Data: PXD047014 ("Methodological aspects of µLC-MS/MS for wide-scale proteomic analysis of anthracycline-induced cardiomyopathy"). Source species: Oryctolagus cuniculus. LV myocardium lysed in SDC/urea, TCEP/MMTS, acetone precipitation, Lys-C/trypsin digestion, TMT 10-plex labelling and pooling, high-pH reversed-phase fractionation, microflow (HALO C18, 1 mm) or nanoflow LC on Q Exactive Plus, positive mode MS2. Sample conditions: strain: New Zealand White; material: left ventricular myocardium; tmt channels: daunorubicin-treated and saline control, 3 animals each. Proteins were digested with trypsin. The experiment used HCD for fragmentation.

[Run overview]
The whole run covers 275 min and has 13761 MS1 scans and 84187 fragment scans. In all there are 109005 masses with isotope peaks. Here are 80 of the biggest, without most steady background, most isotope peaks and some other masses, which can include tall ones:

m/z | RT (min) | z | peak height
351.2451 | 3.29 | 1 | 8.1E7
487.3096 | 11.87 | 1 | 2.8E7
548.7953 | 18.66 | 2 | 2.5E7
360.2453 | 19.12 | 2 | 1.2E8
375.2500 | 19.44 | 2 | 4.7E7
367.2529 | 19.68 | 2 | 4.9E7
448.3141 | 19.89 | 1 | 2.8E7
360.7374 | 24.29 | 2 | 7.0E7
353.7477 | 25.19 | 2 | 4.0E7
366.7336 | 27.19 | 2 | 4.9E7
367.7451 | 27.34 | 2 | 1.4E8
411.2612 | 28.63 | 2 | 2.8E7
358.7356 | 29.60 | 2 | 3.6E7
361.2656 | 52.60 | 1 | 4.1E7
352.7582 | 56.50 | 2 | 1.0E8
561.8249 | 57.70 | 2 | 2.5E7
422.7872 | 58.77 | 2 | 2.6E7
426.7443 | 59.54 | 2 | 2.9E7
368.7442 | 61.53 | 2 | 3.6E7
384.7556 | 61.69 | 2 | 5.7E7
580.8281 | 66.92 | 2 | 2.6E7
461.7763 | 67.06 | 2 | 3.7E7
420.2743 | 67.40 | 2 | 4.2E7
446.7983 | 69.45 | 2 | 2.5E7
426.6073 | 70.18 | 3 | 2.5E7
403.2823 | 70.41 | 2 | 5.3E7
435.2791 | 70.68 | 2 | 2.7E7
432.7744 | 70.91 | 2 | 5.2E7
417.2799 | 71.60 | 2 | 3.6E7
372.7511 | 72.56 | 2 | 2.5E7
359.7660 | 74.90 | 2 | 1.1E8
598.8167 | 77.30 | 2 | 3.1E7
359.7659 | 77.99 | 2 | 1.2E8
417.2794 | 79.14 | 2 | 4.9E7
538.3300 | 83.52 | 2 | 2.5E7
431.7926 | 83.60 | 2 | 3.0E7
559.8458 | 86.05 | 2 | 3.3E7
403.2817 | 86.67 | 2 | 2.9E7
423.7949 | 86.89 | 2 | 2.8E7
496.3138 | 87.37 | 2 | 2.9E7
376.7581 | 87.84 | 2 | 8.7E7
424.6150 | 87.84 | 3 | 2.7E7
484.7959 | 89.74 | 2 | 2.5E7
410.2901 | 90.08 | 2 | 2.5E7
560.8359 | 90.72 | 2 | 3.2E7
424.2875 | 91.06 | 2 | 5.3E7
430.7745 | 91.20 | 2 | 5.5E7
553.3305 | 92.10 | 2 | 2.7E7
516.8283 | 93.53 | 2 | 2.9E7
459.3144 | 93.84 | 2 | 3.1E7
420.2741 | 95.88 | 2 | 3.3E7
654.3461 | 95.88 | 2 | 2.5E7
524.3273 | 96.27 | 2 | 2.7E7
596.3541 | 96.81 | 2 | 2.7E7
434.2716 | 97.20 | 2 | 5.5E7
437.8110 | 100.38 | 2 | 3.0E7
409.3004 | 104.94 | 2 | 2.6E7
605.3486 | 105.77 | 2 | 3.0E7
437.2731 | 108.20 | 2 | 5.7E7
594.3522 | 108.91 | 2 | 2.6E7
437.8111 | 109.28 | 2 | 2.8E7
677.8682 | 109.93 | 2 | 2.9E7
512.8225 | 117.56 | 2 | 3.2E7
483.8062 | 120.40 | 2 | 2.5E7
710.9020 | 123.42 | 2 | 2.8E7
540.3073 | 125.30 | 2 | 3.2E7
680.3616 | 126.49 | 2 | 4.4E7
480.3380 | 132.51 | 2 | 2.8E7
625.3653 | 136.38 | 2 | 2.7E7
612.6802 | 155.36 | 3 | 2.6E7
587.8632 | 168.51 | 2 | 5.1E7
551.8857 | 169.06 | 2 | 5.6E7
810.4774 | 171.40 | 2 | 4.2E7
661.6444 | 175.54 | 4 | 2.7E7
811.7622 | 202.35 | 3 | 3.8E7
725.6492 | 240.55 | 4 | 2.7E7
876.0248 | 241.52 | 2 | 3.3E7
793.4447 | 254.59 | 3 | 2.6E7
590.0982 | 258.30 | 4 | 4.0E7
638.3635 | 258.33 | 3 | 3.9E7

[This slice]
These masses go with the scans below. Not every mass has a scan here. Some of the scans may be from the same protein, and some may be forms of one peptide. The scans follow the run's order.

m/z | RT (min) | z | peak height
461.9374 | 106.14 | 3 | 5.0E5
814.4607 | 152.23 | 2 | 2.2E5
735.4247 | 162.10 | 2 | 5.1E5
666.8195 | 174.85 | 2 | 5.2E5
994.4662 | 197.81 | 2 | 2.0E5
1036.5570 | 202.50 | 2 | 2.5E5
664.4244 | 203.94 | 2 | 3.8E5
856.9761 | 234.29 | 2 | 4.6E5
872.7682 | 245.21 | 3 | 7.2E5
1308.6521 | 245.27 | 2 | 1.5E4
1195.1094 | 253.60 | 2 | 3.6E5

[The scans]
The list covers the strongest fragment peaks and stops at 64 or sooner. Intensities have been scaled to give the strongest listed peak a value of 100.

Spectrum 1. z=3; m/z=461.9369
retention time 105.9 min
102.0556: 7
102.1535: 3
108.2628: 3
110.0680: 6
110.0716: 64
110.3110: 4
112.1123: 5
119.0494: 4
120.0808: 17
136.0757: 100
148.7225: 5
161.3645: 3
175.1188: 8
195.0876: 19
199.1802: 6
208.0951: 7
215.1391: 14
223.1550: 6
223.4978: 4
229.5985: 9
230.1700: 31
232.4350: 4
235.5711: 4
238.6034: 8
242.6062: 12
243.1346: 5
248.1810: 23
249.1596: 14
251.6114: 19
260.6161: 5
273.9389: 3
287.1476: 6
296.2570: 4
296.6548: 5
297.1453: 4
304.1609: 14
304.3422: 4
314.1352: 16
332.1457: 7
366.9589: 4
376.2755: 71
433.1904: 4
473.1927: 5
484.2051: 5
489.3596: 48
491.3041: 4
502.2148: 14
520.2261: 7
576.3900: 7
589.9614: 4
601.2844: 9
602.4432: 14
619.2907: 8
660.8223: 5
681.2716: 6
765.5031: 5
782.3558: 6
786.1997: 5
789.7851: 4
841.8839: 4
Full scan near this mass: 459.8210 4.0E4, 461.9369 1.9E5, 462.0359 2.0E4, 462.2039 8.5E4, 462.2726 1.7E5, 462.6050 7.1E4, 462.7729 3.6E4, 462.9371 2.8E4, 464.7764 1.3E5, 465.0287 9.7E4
Interpretation: HGHTSVYLIK(+229.16)
Estimated confidence: confident, 99%
Source protein: Hemopexin (HPX, P20058)
Fragment ions: y1 = 376.2755; y2 = 489.3596; y3 = 602.4432; y4 = 765.5031; b2 = 195.0876; b3 = 332.1457; b4 = 433.1904; b5 = 520.2261; b5^2+ = 260.6161; b6 = 619.2907; b7 = 782.3558; b3-18 = 314.1352; b4-18^2+ = 208.0951; b5-18 = 502.2148; b5-18^2+ = 251.6114; b6-18 = 601.2844; immonium H = 110.0716; immonium Y = 136.0757; intact tag = 230.1700

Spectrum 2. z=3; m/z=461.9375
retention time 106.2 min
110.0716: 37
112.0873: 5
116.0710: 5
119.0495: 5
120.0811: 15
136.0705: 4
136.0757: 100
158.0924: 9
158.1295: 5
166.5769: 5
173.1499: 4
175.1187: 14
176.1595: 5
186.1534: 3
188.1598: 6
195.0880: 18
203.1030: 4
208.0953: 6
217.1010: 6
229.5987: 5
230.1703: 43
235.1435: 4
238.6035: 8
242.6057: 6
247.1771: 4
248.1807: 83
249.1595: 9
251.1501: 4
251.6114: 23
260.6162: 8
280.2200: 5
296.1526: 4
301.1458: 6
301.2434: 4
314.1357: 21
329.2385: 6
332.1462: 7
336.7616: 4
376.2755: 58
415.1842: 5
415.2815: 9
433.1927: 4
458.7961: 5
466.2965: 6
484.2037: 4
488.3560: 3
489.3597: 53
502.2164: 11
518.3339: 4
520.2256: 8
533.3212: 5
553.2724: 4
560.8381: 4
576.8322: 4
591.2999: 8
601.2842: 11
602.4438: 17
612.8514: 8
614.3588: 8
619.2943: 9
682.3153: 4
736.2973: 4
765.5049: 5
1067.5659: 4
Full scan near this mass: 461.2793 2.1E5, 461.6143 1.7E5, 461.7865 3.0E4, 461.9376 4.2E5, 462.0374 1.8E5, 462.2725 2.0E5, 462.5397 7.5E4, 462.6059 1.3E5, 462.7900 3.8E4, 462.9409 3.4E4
Same precursor as scan 1 and at about the same time. Shared peaks include that scan's b4, b5, b5^2+, b6, y1, y2, y3 and y4.
Interpretation: HGHTSVYLIK(+229.16)
Estimated confidence: confident, 99%
Source protein: Hemopexin (HPX, P20058)
Fragment ions: y1 = 376.2755; y2 = 489.3597; y3 = 602.4438; y4 = 765.5049; b2 = 195.0880; b3 = 332.1462; b3^2+ = 166.5769; b4 = 433.1927; b4^2+ = 217.1010; b5 = 520.2256; b5^2+ = 260.6162; b6 = 619.2943; b3-18 = 314.1357; b4-18 = 415.1842; b4-18^2+ = 208.0953; b5-18 = 502.2164; b5-18^2+ = 251.6114; b6-18 = 601.2842; b6-18^2+ = 301.1458; a6 = 591.2999; immonium H = 110.0716; immonium Y = 136.0757; intact tag = 230.1703

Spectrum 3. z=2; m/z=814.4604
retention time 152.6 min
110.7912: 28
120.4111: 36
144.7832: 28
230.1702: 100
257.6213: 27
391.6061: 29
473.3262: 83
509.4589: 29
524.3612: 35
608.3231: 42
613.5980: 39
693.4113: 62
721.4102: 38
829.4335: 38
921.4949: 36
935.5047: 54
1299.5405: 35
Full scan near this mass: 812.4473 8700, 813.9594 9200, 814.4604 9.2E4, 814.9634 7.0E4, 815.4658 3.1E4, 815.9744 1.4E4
Interpretation: (+229.16)-GGYTLVN(+0.98)GYPK(+229.16)
Estimated confidence: possible, 60%
Source protein: Hemopexin (HPX, P20058), if the peptide is right
Fragment ions: y2 = 473.3262; y4 = 693.4113; b4 = 608.3231; b5 = 721.4102; b7 = 935.5047; intact tag = 230.1702

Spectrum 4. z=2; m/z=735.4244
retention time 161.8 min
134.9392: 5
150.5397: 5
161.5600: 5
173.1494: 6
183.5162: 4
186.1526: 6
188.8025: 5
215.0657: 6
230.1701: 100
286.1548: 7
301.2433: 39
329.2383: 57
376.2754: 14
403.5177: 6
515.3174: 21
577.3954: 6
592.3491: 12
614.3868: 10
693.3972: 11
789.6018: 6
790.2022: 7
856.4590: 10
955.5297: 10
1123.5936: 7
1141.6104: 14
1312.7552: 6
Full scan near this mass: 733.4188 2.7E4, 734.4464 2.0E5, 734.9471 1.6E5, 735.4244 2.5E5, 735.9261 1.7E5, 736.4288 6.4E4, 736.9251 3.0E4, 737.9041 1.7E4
Interpretation: (+229.16)-VWVYTSEK(+229.16)
Estimated confidence: confident, 99%
Source protein: Hemopexin (HPX, P20058)
Fragment ions: y1 = 376.2754; y3 = 592.3491; y4 = 693.3972; y5 = 856.4590; y6 = 955.5297; y7 = 1141.6104; b1 = 329.2383; b2 = 515.3174; b3 = 614.3868; y7-18 = 1123.5936; a1 = 301.2433; int WV = 286.1548; intact tag = 230.1701

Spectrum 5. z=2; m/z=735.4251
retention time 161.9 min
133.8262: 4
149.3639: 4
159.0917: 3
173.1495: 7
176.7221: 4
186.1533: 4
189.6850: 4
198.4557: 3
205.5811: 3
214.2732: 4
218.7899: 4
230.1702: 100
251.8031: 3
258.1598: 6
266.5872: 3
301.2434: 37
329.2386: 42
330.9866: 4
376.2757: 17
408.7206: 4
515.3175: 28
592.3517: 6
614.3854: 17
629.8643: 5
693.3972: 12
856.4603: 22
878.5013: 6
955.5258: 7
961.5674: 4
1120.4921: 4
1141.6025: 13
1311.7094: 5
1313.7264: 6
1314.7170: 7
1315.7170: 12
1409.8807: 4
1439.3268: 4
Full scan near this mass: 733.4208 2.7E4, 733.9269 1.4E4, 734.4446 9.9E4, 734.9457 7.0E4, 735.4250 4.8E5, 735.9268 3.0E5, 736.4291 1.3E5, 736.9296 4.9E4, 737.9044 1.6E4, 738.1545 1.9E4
Same precursor as scan 4 and at about the same time. The peaks in common include that scan's b2, b3, y1, y3, y4, y5, y6 and y7.
Interpretation: (+229.16)-VWVYTSEK(+229.16)
Estimated confidence: confident, 99%
Source protein: Hemopexin (HPX, P20058)
Fragment ions: y1 = 376.2757; y3 = 592.3517; y4 = 693.3972; y5 = 856.4603; y6 = 955.5258; y7 = 1141.6025; b1 = 329.2386; b2 = 515.3175; b3 = 614.3854; b5 = 878.5013; a1 = 301.2434; immonium W = 159.0917; intact tag = 230.1702

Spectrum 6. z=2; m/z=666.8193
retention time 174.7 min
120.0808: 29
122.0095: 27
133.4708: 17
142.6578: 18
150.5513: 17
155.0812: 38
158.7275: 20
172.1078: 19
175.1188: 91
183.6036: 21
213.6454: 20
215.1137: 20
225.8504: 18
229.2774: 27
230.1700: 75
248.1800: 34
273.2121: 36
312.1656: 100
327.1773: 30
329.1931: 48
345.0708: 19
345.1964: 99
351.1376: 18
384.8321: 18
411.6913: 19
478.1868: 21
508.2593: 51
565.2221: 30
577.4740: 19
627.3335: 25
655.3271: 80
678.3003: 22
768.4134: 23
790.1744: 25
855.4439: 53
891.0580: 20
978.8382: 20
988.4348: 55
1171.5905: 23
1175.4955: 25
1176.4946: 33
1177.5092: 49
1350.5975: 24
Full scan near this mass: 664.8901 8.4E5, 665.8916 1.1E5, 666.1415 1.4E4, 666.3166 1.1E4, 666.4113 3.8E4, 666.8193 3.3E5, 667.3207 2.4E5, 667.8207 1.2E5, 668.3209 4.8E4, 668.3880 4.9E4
Interpretation: (+229.16)-DYFLSC(+45.99)PGR
Estimated confidence: confident, 99%
Source protein: Hemopexin (HPX, P20058)
Fragment ions: y1 = 175.1188; y3 = 329.1931; y4 = 478.1868; y5 = 565.2221; y6 = 678.3003; y8 = 988.4348; b1 = 345.1964; b2 = 508.2593; b3 = 655.3271; b4 = 768.4134; b5 = 855.4439; y2-17 = 215.1137; y3-17 = 312.1656; a3 = 627.3335; int PG = 155.0812; immonium F = 120.0808; intact tag = 230.1700

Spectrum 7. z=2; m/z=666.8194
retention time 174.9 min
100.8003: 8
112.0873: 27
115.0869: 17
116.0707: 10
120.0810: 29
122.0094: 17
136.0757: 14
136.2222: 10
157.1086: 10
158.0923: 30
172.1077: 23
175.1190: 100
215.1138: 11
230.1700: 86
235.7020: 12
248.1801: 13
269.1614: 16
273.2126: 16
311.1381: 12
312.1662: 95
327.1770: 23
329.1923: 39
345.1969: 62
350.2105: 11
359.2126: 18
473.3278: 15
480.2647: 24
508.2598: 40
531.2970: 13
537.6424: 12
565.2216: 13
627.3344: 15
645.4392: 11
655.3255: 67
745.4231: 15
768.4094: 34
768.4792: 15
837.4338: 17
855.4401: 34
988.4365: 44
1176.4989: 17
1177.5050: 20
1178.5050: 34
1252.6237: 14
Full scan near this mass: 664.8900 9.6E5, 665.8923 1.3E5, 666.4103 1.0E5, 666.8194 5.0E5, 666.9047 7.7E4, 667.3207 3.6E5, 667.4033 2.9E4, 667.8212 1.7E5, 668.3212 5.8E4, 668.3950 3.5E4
Same precursor as scan 6 and at about the same time. The peaks in common include that scan's b2, b3, b4, b5, y1, y3, y5 and y8.
Interpretation: (+229.16)-DYFLSC(+45.99)PGR
Estimated confidence: confident, 99%
Source protein: Hemopexin (HPX, P20058)
Fragment ions: y1 = 175.1190; y3 = 329.1923; y5 = 565.2216; y8 = 988.4365; b1 = 345.1969; b2 = 508.2598; b3 = 655.3255; b4 = 768.4094; b5 = 855.4401; y1-18 = 157.1086; y1-17 = 158.0923; y2-17 = 215.1138; y3-17 = 312.1662; b5-18 = 837.4338; a2 = 480.2647; a3 = 627.3344; int YF = 311.1381; immonium R-17 = 112.0873; immonium F = 120.0810; immonium Y = 136.0757; intact tag = 230.1700

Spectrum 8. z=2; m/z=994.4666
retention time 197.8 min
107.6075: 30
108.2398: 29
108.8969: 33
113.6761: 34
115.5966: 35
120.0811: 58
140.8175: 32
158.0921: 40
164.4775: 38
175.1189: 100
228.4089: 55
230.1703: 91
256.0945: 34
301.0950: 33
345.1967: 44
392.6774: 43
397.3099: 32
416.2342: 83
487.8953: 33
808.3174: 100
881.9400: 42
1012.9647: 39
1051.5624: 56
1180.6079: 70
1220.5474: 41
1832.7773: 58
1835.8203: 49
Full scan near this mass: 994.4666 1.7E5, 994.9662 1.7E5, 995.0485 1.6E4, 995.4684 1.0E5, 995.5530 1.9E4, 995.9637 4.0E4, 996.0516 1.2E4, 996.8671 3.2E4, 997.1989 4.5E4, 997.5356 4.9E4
Interpretation: (+229.16)-GEC(+45.99)QDEGILFFQGNR
Estimated confidence: probable, 90%
Source protein: Hemopexin (HPX, P20058)
Fragment ions: y1 = 175.1189; y9 = 1051.5624; y10 = 1180.6079; b2 = 416.2342; b5 = 808.3174; b9 = 1220.5474; y1-17 = 158.0921; immonium F = 120.0811; intact tag = 230.1703

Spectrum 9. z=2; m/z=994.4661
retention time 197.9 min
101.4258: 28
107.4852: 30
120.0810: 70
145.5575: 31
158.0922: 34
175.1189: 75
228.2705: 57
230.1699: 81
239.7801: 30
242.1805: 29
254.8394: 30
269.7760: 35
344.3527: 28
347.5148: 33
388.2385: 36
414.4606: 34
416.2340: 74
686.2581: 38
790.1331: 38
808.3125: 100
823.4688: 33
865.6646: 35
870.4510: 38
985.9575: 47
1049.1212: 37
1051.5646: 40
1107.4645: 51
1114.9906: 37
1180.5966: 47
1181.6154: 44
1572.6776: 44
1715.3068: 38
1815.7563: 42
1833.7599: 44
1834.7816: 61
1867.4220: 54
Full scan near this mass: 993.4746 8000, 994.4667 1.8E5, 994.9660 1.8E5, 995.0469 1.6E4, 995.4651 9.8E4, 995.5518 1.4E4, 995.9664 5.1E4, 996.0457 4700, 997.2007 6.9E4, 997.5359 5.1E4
The same precursor as scan 8 and at about the same time. Recurring here: scan 8's b2, b5, y1, y9 and y10.
Interpretation: (+229.16)-GEC(+45.99)QDEGILFFQGNR
Estimated confidence: probable, 90%
Source protein: Hemopexin (HPX, P20058)
Fragment ions: y1 = 175.1189; y9 = 1051.5646; y10 = 1180.5966; y13 = 1572.6776; b2 = 416.2340; b5 = 808.3125; b8 = 1107.4645; y1-17 = 158.0922; a2 = 388.2385; precursor-17^2+ = 985.9575; immonium F = 120.0810; intact tag = 230.1699

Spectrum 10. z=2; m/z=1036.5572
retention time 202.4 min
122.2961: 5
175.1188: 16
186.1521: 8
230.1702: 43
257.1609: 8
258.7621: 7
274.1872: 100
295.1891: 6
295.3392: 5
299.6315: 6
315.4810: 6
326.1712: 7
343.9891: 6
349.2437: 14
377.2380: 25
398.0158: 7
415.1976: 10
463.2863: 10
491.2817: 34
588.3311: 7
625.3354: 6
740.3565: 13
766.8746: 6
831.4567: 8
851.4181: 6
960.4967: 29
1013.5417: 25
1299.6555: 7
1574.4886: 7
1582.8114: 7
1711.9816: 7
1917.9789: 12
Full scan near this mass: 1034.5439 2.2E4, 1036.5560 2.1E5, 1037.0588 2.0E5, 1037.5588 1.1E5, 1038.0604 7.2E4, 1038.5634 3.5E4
Interpretation: (+229.16)-FNPVSGEVPPGYPLDVR
Estimated confidence: confident, 99%
Source protein: Hemopexin (HPX, P20058)
Fragment ions: y1 = 175.1188; y2 = 274.1872; y9 = 1013.5417; b1 = 377.2380; b2 = 491.2817; b3 = 588.3311; b6 = 831.4567; b7 = 960.4967; y2-17 = 257.1609; a1 = 349.2437; a2 = 463.2863; int EVP = 326.1712; int PPGY = 415.1976; int PPGYPL = 625.3354; intact tag = 230.1702

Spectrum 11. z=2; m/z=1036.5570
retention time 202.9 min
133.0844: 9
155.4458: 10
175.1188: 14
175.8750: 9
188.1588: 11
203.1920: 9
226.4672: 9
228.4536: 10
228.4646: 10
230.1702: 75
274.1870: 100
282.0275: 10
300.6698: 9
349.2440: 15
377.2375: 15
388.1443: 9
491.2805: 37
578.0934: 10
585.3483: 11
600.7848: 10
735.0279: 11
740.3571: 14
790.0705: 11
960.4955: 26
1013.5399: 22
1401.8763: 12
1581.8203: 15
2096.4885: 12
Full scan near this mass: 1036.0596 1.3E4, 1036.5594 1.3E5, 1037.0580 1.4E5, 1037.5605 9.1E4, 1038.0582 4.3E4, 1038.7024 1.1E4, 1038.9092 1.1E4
Same precursor as scan 10. The peaks in common include scan 10's b1, b2, b7, y1, y2 and y9.
Interpretation: (+229.16)-FNPVSGEVPPGYPLDVR
Estimated confidence: probable, 90%
Source protein: Hemopexin (HPX, P20058)
Fragment ions: y1 = 175.1188; y2 = 274.1870; y9 = 1013.5399; y15 = 1581.8203; b1 = 377.2375; b2 = 491.2805; b7 = 960.4955; a1 = 349.2440; intact tag = 230.1702

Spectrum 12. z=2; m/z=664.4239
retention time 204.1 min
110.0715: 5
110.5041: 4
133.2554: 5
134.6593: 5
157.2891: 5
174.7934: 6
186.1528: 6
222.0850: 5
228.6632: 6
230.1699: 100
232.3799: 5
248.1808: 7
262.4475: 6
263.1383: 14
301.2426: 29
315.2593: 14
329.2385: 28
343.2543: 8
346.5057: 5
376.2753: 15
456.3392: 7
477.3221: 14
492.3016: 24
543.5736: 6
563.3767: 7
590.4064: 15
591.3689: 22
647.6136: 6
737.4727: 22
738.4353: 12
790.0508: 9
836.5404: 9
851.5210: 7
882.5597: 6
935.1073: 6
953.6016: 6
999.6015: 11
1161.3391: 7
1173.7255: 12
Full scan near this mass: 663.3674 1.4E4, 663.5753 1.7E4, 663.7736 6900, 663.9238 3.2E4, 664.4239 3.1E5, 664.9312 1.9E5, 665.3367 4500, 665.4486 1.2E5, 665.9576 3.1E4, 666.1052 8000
Interpretation: (+229.16)-VYVFLTK(+229.16)
Estimated confidence: confident, 99%
Source protein: Hemopexin (HPX, P20058)
Fragment ions: y1 = 376.2753; y2 = 477.3221; y3 = 590.4064; y4 = 737.4727; y5 = 836.5404; y6 = 999.6015; b1 = 329.2385; b2 = 492.3016; b3 = 591.3689; b4 = 738.4353; b5 = 851.5210; a1 = 301.2426; a3 = 563.3767; int YV = 263.1383; intact tag = 230.1699

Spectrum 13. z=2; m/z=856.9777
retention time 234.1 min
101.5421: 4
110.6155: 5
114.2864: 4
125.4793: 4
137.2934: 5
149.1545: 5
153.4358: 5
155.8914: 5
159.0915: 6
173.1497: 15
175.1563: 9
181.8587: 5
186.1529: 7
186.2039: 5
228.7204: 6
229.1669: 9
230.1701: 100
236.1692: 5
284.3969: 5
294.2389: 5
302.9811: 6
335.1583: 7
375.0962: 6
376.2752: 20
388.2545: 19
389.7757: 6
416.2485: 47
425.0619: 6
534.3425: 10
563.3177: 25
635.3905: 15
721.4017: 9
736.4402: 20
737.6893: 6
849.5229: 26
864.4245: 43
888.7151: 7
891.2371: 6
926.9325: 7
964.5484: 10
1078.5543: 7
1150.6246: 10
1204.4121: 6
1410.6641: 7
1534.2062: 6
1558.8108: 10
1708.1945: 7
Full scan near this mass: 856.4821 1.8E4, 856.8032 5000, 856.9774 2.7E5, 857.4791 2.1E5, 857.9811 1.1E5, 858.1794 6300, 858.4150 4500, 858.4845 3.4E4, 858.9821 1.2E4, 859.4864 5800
Interpretation: (+229.16)-WFWDLTTGTK(+229.16)
Estimated confidence: confident, 99%
Source protein: Hemopexin (HPX, P20058)
Fragment ions: y1 = 376.2752; y3 = 534.3425; y4 = 635.3905; y5 = 736.4402; y6 = 849.5229; y7 = 964.5484; y8 = 1150.6246; b1 = 416.2485; b2 = 563.3177; b4 = 864.4245; b6 = 1078.5543; a1 = 388.2545; a3 = 721.4017; immonium W = 159.0915; intact tag = 230.1701

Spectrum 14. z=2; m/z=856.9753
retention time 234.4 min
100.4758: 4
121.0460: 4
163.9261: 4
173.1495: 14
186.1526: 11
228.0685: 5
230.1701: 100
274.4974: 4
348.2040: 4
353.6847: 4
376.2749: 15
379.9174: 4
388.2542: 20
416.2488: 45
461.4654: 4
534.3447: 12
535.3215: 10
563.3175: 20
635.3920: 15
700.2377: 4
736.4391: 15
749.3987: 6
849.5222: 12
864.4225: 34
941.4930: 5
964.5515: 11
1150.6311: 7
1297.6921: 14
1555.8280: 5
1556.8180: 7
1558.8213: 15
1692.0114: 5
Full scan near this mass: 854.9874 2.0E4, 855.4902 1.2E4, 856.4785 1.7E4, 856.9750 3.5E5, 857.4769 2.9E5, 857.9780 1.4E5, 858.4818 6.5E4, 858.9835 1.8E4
The same precursor as scan 13 and at about the same time. The peaks in common include scan 13's b4, y1, y3, y4, y5, y6, y7 and y8.
Interpretation: (+229.16)-WFWDLTTGTK(+229.16)
Estimated confidence: confident, 99%
Source protein: Hemopexin (HPX, P20058)
Fragment ions: y1 = 376.2749; y3 = 534.3447; y4 = 635.3920; y5 = 736.4391; y6 = 849.5222; y7 = 964.5515; y8 = 1150.6311; y9 = 1297.6921; b1 = 416.2488; b2 = 563.3175; b3 = 749.3987; b4 = 864.4225; a1 = 388.2542; a2 = 535.3215; intact tag = 230.1701

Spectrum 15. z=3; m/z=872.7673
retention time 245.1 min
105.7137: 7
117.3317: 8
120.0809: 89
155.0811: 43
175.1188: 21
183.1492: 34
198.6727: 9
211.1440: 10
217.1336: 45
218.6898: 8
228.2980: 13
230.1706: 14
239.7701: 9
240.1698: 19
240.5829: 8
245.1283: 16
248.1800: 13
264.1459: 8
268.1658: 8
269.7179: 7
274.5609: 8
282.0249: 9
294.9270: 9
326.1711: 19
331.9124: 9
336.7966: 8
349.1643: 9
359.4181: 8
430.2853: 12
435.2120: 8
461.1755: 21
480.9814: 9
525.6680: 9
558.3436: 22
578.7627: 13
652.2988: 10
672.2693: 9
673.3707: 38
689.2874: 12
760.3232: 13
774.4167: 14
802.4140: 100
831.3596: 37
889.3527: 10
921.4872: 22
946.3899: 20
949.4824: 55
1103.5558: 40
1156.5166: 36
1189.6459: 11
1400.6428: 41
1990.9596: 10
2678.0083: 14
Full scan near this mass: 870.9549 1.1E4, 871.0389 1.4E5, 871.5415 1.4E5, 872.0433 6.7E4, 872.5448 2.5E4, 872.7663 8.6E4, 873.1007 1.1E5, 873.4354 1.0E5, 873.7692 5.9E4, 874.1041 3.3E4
Interpretation: (+229.16)-SLQDEFPGIPFPLDAAVEC(+45.99)HR
Estimated confidence: confident, 99%
Source protein: Hemopexin (HPX, P20058)
Fragment ions: y1 = 175.1188; y3 = 461.1755; y5 = 689.2874; y6 = 760.3232; y7 = 831.3596; y8 = 946.3899; y10 = 1156.5166; y10^2+ = 578.7627; y11^2+ = 652.2988; y12 = 1400.6428; b2 = 430.2853; b3 = 558.3436; b4 = 673.3707; b5 = 802.4140; b6 = 949.4824; b8 = 1103.5558; a5 = 774.4167; a6 = 921.4872; int PG = 155.0811; int IP-28 = 183.1492; int IP = 211.1440; int FP-28 = 217.1336; int FP = 245.1283; int PGI = 268.1658; int PLD = 326.1711; immonium F = 120.0809; intact tag = 230.1706

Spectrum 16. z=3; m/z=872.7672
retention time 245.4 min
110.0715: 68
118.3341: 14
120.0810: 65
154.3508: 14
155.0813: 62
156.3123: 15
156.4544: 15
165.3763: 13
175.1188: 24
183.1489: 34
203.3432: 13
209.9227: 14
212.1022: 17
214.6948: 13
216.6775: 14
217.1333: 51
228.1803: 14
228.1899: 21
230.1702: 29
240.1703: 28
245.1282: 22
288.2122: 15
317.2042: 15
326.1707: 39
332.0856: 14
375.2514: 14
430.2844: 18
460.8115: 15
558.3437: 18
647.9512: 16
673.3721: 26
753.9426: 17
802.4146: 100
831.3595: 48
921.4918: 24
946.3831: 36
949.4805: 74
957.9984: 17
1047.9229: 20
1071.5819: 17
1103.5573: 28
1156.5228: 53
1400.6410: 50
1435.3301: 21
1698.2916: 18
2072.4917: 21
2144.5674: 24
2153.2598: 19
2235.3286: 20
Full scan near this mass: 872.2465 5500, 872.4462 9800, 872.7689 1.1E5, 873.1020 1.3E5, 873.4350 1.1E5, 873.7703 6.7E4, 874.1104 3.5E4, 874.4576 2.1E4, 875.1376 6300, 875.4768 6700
Same precursor as scan 15 and at about the same time. Shared peaks include that scan's b5, b6, b8, y1, y7, y8, y10 and y12.
Interpretation: (+229.16)-SLQDEFPGIPFPLDAAVEC(+45.99)HR
Estimated confidence: confident, 99%
Source protein: Hemopexin (HPX, P20058)
Fragment ions: y1 = 175.1188; y7 = 831.3595; y8 = 946.3831; y10 = 1156.5228; y12 = 1400.6410; b1 = 317.2042; b2 = 430.2844; b3 = 558.3437; b4 = 673.3721; b5 = 802.4146; b6 = 949.4805; b8 = 1103.5573; a6 = 921.4918; int PG = 155.0813; int FP-28 = 217.1333; int FP = 245.1282; int PLD = 326.1707; immonium H = 110.0715; immonium F = 120.0810; intact tag = 230.1702

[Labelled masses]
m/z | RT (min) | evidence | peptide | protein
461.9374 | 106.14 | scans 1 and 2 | HGHTSVYLIK(+229.16) | HPX
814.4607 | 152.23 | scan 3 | (+229.16)-GGYTLVN(+0.98)GYPK(+229.16) (uncertain) | HPX, if the peptide is right
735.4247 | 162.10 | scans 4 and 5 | (+229.16)-VWVYTSEK(+229.16) | HPX
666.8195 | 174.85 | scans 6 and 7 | (+229.16)-DYFLSC(+45.99)PGR | HPX
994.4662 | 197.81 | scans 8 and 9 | (+229.16)-GEC(+45.99)QDEGILFFQGNR | HPX
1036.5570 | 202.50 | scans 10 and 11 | (+229.16)-FNPVSGEVPPGYPLDVR | HPX
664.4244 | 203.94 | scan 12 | (+229.16)-VYVFLTK(+229.16) | HPX
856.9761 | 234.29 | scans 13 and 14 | (+229.16)-WFWDLTTGTK(+229.16) | HPX
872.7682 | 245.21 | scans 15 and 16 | (+229.16)-SLQDEFPGIPFPLDAAVEC(+45.99)HR | HPX
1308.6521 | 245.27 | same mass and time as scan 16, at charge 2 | (+229.16)-SLQDEFPGIPFPLDAAVEC(+45.99)HR | HPX
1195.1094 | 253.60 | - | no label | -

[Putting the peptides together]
- Scans 1, 2, 4, 5, 6, 7, 8, 9, 10, 11, 12, 13, 14, 15 and 16: 8 peptides of Hemopexin (HPX, P20058). These scans cover residues 105-114, 118-125, 133-168, 170-179, 211-236 and 324-330 of its 460 residues. Scan 3 may belong here too.